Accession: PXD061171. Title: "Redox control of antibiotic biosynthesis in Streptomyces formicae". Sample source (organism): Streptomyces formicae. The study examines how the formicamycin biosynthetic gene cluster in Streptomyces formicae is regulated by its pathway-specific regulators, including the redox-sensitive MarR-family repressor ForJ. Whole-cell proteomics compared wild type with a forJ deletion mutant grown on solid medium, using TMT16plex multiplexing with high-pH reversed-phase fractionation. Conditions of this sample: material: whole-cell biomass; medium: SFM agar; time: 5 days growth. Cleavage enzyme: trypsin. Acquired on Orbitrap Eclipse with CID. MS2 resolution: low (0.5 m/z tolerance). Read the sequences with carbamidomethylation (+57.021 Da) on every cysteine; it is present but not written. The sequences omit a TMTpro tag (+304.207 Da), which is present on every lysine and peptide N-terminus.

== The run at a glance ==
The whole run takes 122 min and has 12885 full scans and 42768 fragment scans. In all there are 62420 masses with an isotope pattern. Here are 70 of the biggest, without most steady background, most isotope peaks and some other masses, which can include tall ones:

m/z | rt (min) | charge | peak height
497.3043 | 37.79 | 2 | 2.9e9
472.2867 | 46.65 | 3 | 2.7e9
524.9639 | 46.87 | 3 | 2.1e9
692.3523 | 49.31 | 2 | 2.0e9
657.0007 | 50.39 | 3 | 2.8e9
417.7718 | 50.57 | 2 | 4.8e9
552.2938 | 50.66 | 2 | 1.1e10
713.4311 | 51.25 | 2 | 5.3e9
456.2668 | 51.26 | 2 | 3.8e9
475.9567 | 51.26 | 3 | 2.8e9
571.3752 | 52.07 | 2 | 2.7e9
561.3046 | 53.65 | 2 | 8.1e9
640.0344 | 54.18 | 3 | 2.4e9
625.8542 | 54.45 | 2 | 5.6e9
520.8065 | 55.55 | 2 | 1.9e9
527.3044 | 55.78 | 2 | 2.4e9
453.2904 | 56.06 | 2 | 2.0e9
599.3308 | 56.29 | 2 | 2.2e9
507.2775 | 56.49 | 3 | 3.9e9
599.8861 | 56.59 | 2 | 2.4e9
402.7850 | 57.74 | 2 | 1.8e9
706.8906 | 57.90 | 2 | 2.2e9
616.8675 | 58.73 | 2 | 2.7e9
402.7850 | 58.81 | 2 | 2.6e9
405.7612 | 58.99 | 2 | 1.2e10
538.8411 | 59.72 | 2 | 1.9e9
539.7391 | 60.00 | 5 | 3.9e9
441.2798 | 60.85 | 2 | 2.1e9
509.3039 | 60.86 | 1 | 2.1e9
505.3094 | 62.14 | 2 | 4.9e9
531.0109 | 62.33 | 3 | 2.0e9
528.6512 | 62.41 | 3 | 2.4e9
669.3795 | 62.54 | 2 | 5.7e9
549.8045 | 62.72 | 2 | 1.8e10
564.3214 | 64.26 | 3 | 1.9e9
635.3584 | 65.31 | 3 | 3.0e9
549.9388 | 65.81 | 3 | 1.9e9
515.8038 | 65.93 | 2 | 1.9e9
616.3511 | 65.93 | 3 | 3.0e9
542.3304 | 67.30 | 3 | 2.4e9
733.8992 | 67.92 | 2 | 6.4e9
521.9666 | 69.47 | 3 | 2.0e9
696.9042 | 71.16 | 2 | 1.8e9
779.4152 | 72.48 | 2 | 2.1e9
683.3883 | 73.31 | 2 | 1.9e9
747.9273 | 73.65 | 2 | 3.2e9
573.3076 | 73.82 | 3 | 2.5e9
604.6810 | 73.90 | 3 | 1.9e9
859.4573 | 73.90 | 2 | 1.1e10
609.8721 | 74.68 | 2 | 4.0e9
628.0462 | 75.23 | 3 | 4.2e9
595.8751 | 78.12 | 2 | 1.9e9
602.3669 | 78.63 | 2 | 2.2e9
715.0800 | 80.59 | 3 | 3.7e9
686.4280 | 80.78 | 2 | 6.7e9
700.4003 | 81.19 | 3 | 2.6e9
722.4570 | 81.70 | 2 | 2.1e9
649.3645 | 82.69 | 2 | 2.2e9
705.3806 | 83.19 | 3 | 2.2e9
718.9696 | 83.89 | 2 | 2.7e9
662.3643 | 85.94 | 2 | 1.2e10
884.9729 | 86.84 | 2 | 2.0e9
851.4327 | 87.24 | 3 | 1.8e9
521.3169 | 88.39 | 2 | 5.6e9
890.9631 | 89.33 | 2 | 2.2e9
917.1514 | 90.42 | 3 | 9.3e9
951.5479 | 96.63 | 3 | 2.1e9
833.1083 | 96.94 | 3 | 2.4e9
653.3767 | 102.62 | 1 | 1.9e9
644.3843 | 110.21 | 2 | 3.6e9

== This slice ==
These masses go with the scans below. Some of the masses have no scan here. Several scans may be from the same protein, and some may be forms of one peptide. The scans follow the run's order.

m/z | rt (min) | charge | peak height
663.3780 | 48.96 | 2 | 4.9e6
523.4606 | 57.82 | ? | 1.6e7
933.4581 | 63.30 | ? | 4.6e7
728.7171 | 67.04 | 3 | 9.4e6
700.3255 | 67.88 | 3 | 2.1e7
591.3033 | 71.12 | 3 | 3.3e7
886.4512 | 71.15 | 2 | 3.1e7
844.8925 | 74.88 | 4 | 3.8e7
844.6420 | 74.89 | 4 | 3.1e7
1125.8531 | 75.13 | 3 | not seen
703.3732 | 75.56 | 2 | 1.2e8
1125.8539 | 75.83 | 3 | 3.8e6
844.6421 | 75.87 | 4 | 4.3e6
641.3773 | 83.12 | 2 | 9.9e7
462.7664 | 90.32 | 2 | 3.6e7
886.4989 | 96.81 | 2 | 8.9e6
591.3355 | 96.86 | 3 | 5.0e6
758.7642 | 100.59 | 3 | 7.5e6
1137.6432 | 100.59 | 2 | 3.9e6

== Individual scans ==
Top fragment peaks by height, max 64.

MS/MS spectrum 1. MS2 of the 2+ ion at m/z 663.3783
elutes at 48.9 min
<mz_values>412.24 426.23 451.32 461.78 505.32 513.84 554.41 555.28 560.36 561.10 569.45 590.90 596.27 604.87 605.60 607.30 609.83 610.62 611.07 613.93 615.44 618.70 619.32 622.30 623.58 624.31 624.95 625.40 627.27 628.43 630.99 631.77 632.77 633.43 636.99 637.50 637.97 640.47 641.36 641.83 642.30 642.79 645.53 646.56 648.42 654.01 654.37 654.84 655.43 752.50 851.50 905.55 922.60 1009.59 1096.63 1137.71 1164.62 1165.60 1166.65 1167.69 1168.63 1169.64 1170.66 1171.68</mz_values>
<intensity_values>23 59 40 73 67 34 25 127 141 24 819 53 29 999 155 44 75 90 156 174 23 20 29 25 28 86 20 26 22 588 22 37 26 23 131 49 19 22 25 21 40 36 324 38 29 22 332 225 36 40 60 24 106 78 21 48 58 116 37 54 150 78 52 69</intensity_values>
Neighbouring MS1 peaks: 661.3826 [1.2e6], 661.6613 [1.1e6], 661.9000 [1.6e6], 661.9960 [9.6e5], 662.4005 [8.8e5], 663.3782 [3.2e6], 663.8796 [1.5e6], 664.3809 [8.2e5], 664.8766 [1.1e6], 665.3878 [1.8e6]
Labelled peaks:
752.50 b4
851.50 b5
922.60 b6
1009.59 b7
1137.71 b8
569.45 b8 2+
604.87 b9 2+
905.55 b6-NH3
654.37 p-H2O 2+
Shortlist:
* RGAYVASQAV - highly likely
From: Lipoyl synthase (lipA, A0A291Q653)

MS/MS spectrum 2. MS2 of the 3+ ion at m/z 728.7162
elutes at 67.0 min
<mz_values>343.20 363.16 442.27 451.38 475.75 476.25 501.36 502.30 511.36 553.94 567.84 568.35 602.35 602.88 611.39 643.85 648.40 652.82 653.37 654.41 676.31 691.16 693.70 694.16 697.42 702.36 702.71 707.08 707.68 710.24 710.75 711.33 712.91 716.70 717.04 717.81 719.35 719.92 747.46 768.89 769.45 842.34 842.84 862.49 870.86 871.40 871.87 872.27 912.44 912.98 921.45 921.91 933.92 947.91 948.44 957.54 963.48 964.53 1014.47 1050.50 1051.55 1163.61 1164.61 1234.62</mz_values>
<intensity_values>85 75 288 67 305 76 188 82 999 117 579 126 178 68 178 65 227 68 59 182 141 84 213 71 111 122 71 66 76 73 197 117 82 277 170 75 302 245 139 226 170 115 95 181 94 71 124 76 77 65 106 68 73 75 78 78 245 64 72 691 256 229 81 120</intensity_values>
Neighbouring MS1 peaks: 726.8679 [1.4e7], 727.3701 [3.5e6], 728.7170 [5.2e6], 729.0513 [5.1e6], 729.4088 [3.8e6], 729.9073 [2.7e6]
Labelled peaks:
343.20 y3
501.36 y5
648.40 y6
747.46 y7
862.49 y8
963.48 y9
1050.50 y10
1163.61 y11
1234.62 y12
871.87 y17 2+
442.27 b1
654.41 b3
363.16 b4 2+
475.75 b6 2+
567.84 b8 2+
611.39 b9 2+
719.35 b11 2+
768.89 b12 2+
842.34 b13 2+
870.86 b14 2+
921.45 b15 2+
602.35 b9-H2O 2+
511.36 a2
697.42 a4
502.30 y5 isotope
964.53 y9 isotope
1051.55 y10 isotope
1164.61 y11 isotope
Shortlist:
* HPDAPQAISTDVFGTAPR - almost certain
From: Regulator of polyketide synthase expression (KY5_2464, A0A291Q7A4)

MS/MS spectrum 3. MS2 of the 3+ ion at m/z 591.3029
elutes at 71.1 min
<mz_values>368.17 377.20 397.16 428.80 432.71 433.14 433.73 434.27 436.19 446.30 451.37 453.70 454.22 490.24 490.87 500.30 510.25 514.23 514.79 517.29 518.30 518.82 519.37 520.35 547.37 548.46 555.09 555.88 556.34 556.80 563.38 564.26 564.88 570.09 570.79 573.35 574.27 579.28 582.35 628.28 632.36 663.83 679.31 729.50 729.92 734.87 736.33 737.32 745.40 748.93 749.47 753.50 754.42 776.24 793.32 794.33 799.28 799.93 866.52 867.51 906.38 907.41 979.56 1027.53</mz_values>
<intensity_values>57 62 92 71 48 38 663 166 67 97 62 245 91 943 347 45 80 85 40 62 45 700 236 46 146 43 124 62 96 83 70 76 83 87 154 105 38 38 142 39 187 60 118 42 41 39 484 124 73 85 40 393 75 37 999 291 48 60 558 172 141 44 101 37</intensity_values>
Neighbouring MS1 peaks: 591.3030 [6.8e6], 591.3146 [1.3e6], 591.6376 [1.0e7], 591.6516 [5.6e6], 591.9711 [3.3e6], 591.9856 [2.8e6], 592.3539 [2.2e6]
Labelled peaks:
436.19 y3
564.26 y4
679.31 y5
736.33 y6
793.32 y7
397.16 y7 2+
906.38 y8
453.70 y8 2+
510.25 y9 2+
434.27 b1
753.50 b4
866.52 b5
433.73 b5 2+
979.56 b6
490.24 b6 2+
518.82 b7 2+
547.37 b8 2+
748.93 b11 2+
737.32 y6 isotope
754.42 b4 isotope
794.33 y7 isotope
867.51 b5 isotope
907.41 y8 isotope
Shortlist:
* EATFLIGGDQCTR - almost certain
From: Lipoyl synthase (lipA, A0A291Q653)

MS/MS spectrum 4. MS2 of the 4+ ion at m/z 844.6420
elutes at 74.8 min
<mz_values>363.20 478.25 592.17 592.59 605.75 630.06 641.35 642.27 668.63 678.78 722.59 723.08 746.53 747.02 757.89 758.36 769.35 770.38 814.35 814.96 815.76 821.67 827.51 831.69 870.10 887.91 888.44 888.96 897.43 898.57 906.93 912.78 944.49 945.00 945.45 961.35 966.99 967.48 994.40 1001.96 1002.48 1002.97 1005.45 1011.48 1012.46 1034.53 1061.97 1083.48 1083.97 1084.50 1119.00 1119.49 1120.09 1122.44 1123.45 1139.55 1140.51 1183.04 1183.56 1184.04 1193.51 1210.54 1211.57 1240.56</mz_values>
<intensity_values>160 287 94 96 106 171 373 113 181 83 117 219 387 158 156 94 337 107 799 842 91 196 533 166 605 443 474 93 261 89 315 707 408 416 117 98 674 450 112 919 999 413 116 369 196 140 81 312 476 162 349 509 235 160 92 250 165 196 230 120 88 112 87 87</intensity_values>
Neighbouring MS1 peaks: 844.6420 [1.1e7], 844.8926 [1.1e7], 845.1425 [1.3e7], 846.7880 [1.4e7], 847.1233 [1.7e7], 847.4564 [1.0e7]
Labelled peaks:
363.20 y3
478.25 y4
641.35 y5
769.35 y6
897.43 y7
1011.48 y8
1139.55 y9
1210.54 y10
605.75 y10 2+
757.89 b13 2+
814.35 b14 2+
887.91 b15 2+
944.49 b16 2+
1002.48 b17 2+
1083.97 b18 2+
1119.49 b19 2+
1183.56 b20 2+
1240.56 b21 2+
994.40 y8-NH3
1193.51 y10-NH3
642.27 y5 isotope
898.57 y7 isotope
1012.46 y8 isotope
1140.51 y9 isotope
1211.57 y10 isotope
Shortlist:
* GSYASTDGHGGGYIFLDYAQNQQYDSTR - almost certain
From: Extracellular small neutral protease (KY5_4170, A0A291QC92)

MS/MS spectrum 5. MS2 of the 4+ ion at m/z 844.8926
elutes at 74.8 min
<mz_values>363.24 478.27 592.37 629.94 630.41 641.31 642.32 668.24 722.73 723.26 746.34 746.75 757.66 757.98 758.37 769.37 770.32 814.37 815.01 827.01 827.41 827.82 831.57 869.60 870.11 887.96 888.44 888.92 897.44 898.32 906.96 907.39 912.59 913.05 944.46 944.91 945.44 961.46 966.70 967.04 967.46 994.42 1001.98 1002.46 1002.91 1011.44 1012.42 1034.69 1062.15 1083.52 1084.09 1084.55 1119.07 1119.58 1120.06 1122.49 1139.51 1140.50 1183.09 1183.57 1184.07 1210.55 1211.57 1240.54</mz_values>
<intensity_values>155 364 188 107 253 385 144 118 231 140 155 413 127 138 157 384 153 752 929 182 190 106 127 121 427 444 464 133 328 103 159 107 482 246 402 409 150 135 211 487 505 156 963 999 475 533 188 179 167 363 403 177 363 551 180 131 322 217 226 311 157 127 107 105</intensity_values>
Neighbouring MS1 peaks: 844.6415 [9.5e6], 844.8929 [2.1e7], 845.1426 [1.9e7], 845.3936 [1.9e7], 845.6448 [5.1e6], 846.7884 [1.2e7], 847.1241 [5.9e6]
Labelled peaks:
363.24 y3
478.27 y4
641.31 y5
769.37 y6
897.44 y7
1011.44 y8
1139.51 y9
1210.55 y10
869.60 y23 3+
757.98 b13 2+
814.37 b14 2+
887.96 b15 2+
944.91 b16 2+
1002.46 b17 2+
1083.52 b18 2+
1119.07 b19 2+
1183.09 b20 2+
994.42 y8-NH3
1122.49 y9-NH3
642.32 y5 isotope
770.32 y6 isotope
898.32 y7 isotope
1012.42 y8 isotope
1140.50 y9 isotope
1211.57 y10 isotope
Shortlist:
* GSYASTDGHGGGYIFLDYAQNQQYDSTR selected as M+1 - almost certain
From: Extracellular small neutral protease (KY5_4170, A0A291QC92)

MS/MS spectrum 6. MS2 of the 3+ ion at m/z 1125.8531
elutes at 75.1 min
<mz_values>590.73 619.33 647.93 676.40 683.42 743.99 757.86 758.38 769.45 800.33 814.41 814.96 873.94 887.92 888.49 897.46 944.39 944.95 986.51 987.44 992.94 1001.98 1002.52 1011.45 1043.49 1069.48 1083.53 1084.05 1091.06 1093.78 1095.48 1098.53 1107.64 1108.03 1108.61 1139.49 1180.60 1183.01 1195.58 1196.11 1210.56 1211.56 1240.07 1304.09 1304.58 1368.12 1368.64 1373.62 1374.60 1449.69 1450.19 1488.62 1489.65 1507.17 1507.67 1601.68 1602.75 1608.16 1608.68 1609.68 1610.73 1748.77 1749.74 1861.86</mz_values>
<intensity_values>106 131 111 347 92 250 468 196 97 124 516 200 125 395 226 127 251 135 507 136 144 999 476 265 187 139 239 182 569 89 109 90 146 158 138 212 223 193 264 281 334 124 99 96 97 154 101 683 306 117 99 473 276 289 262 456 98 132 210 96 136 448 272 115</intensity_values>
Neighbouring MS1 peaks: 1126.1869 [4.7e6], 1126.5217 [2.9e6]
The same neutral mass as scan 4, in a different charge state and at about the same time. The peaks in common include scan 4's b17 2+, b18 2+, b21 2+, y6, y7, y8, y9 and y10.
Labelled peaks:
769.45 y6
897.46 y7
1011.45 y8
1139.49 y9
1210.56 y10
1373.62 y11
1488.62 y12
1601.68 y13
1748.77 y14
1861.86 y15
1098.53 y19 2+
1195.58 y21 2+
683.42 b4
986.51 b7
1043.49 b8
1180.60 b9
590.73 b9 2+
619.33 b10 2+
647.93 b11 2+
676.40 b12 2+
757.86 b13 2+
814.41 b14 2+
887.92 b15 2+
944.39 b16 2+
1001.98 b17 2+
1083.53 b18 2+
1183.01 b20 2+
1240.07 b21 2+
1304.58 b22 2+
1368.12 b23 2+
1449.69 b24 2+
1507.17 b25 2+
992.94 b17-H2O 2+
987.44 b7 isotope
1211.56 y10 isotope
1374.60 y11 isotope
1489.65 y12 isotope
1602.75 y13 isotope
1749.74 y14 isotope
Shortlist:
* GSYASTDGHGGGYIFLDYAQNQQYDSTR - almost certain
From: Extracellular small neutral protease (KY5_4170, A0A291QC92)

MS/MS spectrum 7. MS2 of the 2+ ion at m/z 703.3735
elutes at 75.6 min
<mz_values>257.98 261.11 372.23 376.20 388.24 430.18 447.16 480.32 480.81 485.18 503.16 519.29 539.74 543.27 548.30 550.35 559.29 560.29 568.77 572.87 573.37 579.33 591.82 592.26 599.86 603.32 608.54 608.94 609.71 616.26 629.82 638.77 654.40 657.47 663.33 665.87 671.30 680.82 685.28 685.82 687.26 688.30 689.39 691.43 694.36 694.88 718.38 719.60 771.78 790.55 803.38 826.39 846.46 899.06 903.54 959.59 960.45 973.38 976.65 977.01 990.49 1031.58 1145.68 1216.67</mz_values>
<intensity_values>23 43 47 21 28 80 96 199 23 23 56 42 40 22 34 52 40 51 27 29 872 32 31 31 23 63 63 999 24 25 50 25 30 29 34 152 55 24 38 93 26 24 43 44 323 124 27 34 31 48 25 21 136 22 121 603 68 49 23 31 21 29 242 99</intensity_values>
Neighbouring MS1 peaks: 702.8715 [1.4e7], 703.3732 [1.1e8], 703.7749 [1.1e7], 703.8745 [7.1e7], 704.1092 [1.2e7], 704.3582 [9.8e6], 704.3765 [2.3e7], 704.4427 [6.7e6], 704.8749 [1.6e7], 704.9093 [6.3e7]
Labelled peaks:
261.11 y3
447.16 y4
560.29 y5
803.38 y7
376.20 b1
603.32 b3
718.38 b4
846.46 b5
959.59 b6
1145.68 b7
1216.67 b8
430.18 y4-NH3
543.27 y5-NH3
671.30 y6-NH3
694.36 p-H2O 2+
960.45 b6 isotope
Shortlist:
* AQVDQLWANG - almost certain
From: Extracellular small neutral protease (KY5_4170, A0A291QC92)

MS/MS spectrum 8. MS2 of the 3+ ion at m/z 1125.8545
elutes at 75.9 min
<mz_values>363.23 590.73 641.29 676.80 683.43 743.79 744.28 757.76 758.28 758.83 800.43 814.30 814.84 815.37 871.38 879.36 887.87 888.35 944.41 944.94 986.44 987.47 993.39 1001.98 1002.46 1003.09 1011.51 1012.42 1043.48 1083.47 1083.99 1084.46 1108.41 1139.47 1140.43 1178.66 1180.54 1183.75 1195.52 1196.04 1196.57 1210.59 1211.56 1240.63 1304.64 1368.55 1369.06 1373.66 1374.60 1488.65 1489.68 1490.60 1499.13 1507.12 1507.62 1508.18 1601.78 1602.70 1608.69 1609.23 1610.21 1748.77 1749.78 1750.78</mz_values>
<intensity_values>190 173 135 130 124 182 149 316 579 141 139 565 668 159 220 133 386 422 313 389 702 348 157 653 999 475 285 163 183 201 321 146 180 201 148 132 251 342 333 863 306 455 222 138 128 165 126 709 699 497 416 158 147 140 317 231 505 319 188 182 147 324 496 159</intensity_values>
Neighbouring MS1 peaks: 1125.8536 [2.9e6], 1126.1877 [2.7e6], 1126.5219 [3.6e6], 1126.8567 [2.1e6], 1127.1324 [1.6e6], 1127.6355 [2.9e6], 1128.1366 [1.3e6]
Same neutral mass as scan 4, in a different charge state. The peaks in common include scan 4's b16 2+, b17 2+, b18 2+, y3, y5, y8, y9 and y10.
Labelled peaks:
363.23 y3
641.29 y5
1011.51 y8
1139.47 y9
1210.59 y10
1373.66 y11
1488.65 y12
1601.78 y13
1748.77 y14
1196.04 y21 2+
683.43 b4
871.38 b6
986.44 b7
1043.48 b8
1180.54 b9
590.73 b9 2+
676.80 b12 2+
757.76 b13 2+
814.84 b14 2+
888.35 b15 2+
944.94 b16 2+
1002.46 b17 2+
1083.99 b18 2+
1368.55 b23 2+
1507.12 b25 2+
987.47 b7 isotope
1012.42 y8 isotope
1140.43 y9 isotope
1211.56 y10 isotope
1374.60 y11 isotope
1489.68 y12 isotope
1602.70 y13 isotope
Shortlist:
* GSYASTDGHGGGYIFLDYAQNQQYDSTR - almost certain
From: Extracellular small neutral protease (KY5_4170, A0A291QC92)

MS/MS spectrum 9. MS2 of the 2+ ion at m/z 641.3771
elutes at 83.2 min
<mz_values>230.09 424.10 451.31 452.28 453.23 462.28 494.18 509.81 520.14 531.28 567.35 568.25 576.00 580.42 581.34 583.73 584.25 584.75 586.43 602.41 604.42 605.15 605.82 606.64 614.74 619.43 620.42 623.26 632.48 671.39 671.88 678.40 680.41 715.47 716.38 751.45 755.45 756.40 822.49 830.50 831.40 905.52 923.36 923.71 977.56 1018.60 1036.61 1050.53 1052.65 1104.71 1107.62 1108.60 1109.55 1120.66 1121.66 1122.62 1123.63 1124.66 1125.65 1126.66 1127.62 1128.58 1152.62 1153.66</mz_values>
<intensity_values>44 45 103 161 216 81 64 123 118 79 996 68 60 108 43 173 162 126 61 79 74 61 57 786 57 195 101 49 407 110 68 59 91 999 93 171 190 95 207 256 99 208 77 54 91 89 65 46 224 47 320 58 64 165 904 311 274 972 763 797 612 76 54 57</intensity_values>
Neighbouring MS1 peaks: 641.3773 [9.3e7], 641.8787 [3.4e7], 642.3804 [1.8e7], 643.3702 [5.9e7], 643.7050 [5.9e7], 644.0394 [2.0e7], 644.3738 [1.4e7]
Labelled peaks:
531.28 y5
602.41 y6
715.47 y7
830.50 y8
452.28 b1
567.35 b2
680.41 b3
751.45 b4
822.49 b5
1036.61 b7
1107.62 b8
905.52 b6-H2O
1018.60 b7-H2O
632.48 p-H2O 2+
568.25 b2 isotope
716.38 y7 isotope
831.40 y8 isotope
1108.60 b8 isotope
Shortlist:
* FDLAATLAR - almost certain
From: Glycogen debranching enzyme (KY5_6311c, A0A291QHX7)

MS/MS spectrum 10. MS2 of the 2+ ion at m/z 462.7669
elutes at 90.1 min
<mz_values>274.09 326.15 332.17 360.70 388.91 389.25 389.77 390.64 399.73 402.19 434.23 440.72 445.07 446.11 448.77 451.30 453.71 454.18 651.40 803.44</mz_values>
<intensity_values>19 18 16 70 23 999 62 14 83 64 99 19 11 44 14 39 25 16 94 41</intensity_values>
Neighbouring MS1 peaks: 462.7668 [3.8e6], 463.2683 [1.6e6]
Labelled peaks: -
Shortlist: no peptide assigned

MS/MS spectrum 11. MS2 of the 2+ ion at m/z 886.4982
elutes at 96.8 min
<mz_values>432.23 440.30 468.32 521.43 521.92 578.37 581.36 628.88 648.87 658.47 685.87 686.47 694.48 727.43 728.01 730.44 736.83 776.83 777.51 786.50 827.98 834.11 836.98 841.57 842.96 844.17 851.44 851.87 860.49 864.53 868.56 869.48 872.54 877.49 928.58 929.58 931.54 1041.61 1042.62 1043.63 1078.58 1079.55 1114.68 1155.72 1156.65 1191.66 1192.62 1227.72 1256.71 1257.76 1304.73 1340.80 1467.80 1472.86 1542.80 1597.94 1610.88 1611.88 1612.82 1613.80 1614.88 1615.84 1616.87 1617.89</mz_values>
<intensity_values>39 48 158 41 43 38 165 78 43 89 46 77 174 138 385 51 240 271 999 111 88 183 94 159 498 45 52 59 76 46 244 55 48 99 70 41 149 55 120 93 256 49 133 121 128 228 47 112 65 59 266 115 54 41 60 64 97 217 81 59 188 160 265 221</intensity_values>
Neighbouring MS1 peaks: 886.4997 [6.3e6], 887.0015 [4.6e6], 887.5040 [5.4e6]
Labelled peaks:
432.23 y4
658.47 y6
931.54 y9
1078.58 y10
1191.66 y11
1304.73 y12
468.32 b1
581.36 b2
694.48 b3
841.57 b4
928.58 b5
1114.68 b7
1227.72 b8
1340.80 b9
1597.94 b12
440.30 a1
877.49 p-H2O 2+
929.58 b5 isotope
1079.55 y10 isotope
1192.62 y11 isotope
Shortlist:
* YLLFSGELIGAER - almost certain
From: Enoyl-CoA hydratase (KY5_7118c, A0A291QKU7)

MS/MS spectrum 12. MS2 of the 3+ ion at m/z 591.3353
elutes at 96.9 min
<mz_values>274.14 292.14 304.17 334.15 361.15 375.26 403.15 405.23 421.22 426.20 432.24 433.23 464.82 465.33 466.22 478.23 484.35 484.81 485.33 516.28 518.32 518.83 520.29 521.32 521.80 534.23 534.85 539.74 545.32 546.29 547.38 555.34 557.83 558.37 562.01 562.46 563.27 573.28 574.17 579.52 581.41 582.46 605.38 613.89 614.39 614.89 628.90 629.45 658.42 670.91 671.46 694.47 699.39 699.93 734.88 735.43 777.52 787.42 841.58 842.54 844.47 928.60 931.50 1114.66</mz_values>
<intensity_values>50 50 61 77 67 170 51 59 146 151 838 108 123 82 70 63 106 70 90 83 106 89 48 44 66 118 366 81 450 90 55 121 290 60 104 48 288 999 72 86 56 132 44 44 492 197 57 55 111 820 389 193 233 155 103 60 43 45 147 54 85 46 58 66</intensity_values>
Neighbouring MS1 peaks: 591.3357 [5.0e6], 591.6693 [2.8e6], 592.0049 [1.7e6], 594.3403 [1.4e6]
The same neutral mass as scan 11, at another charge and at about the same time. Shared peaks include that scan's b2, b3, b4, b5, b7, y4, y6 and y9.
Labelled peaks:
304.17 y2
375.26 y3
432.24 y4
545.32 y5
658.42 y6
787.42 y7
844.47 y8
931.50 y9
539.74 y10 2+
581.41 b2
694.47 b3
841.58 b4
928.60 b5
464.82 b5 2+
1114.66 b7
557.83 b7 2+
614.39 b8 2+
670.91 b9 2+
699.39 b10 2+
734.88 b11 2+
484.35 b6-H2O 2+
605.38 b8-H2O 2+
433.23 y4 isotope
546.29 y5 isotope
842.54 b4 isotope
Shortlist:
* YLLFSGELIGAER - almost certain
From: Enoyl-CoA hydratase (KY5_7118c, A0A291QKU7)

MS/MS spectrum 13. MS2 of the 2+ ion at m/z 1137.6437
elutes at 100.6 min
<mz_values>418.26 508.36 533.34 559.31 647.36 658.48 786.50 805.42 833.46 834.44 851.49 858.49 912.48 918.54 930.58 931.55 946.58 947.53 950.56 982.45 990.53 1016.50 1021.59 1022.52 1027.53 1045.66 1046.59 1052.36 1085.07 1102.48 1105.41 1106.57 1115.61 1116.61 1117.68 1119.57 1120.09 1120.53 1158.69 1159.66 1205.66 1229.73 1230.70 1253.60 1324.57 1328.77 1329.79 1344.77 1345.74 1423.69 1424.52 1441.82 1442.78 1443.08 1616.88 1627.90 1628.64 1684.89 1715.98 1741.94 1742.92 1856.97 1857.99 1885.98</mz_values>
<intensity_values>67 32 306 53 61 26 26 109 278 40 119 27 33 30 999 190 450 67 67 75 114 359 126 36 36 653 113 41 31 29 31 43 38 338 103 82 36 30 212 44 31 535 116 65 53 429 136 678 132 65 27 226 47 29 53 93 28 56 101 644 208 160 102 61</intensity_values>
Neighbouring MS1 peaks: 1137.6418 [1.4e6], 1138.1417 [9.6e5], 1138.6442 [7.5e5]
Labelled peaks:
559.31 y5
658.48 y6
786.50 y7
930.58 y9
1116.61 y11
1229.73 y12
1328.77 y13
1441.82 y14
1627.90 y15
1684.89 y16
1741.94 y17
1856.97 y18
418.26 b1
533.34 b2
647.36 b4
833.46 b5
946.58 b6
1158.69 b8
1344.77 b10
1616.88 b13
1715.98 b14
1885.98 b16
912.48 y9-H2O
805.42 a5
918.54 a6
1045.66 b7 or y10
834.44 b5 isotope
931.55 y9 isotope
947.53 b6 isotope
1117.68 y11 isotope
1159.66 b8 isotope
1230.70 y12 isotope
1329.79 y13 isotope
1345.74 b10 isotope
1442.78 y14 isotope
1742.92 y17 isotope
1857.99 y18 isotope
Shortlist:
* LDGGWIVLADGSQVGILTR - almost certain
From: Serine/threonine protein kinase (KY5_1661, A0A291Q4Q8)

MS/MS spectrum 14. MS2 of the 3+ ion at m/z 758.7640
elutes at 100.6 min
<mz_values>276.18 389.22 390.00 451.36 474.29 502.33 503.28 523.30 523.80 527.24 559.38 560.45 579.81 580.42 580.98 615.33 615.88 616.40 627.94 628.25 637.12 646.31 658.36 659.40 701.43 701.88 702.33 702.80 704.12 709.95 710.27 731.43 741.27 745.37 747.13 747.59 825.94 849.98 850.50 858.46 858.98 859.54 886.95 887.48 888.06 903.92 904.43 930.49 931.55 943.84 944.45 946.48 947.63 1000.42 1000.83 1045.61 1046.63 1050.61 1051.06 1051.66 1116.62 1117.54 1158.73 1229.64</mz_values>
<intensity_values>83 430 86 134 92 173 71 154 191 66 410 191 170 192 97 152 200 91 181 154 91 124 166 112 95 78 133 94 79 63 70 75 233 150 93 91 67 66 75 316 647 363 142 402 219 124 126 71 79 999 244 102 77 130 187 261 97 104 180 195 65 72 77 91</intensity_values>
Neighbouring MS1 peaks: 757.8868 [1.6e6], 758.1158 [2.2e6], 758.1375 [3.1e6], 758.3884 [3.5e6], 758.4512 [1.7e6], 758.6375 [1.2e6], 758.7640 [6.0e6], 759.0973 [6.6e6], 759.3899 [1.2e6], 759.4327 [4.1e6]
Same neutral mass as scan 13, at another charge and at about the same time. Recurring here: that scan's b6, b8, y5, y6, y9 and y11.
Labelled peaks:
276.18 y2
389.22 y3
502.33 y4
559.38 y5
658.36 y6
930.49 y9
523.30 y10 2+
1116.62 y11
946.48 b6
1158.73 b8
701.43 b11 2+
745.37 b12 2+
858.46 b14 2+
887.48 b15 2+
943.84 b16 2+
1051.06 b18 2+
615.33 y12 2+ or b9 2+
1045.61 y10 or b7
1229.64 y12 or b9
503.28 y4 isotope
560.45 y5 isotope
947.63 b6 isotope
Shortlist:
* LDGGWIVLADGSQVGILTR - almost certain
From: Serine/threonine protein kinase (KY5_1661, A0A291Q4Q8)

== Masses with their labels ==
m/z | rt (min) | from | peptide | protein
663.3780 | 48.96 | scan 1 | RGAYVASQAV | lipA
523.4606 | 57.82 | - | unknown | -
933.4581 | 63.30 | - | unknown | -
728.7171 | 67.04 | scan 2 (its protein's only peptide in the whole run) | HPDAPQAISTDVFGTAPR | Regulator of polyketide synthase expression (A0A291Q7A4) (rests on one peptide)
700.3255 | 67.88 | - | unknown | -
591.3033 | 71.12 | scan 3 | EATFLIGGDQCTR | lipA
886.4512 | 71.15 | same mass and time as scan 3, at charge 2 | EATFLIGGDQCTR | lipA
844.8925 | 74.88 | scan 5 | GSYASTDGHGGGYIFLDYAQNQQYDSTR selected as M+1 | Extracellular small neutral protease (A0A291QC92)
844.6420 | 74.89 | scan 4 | GSYASTDGHGGGYIFLDYAQNQQYDSTR | Extracellular small neutral protease (A0A291QC92)
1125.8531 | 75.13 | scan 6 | GSYASTDGHGGGYIFLDYAQNQQYDSTR | Extracellular small neutral protease (A0A291QC92)
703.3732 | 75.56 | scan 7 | AQVDQLWANG | Extracellular small neutral protease (A0A291QC92)
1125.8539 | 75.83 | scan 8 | GSYASTDGHGGGYIFLDYAQNQQYDSTR | Extracellular small neutral protease (A0A291QC92)
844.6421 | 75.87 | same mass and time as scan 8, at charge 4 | GSYASTDGHGGGYIFLDYAQNQQYDSTR | Extracellular small neutral protease (A0A291QC92)
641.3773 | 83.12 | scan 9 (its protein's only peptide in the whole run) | FDLAATLAR | Glycogen debranching enzyme (A0A291QHX7) (rests on one peptide)
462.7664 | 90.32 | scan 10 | unknown | -
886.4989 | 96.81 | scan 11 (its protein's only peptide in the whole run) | YLLFSGELIGAER | Enoyl-CoA hydratase (A0A291QKU7) (rests on one peptide)
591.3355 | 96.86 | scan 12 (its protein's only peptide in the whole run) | YLLFSGELIGAER | Enoyl-CoA hydratase (A0A291QKU7) (rests on one peptide)
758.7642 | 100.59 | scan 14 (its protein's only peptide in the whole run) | LDGGWIVLADGSQVGILTR | Serine/threonine protein kinase (A0A291Q4Q8) (rests on one peptide)
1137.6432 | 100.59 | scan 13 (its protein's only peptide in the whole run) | LDGGWIVLADGSQVGILTR | Serine/threonine protein kinase (A0A291Q4Q8) (rests on one peptide)

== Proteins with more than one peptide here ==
- Scans 1 and 3: 2 peptides of Lipoyl synthase (lipA, A0A291Q653). These scans cover residues 62-74 and 302-311 of its 311 residues.
- Scans 4, 5, 6, 7 and 8: 2 peptides of Extracellular small neutral protease (KY5_4170, A0A291QC92). These scans cover residues 127-154 and 198-207 of its 218 residues.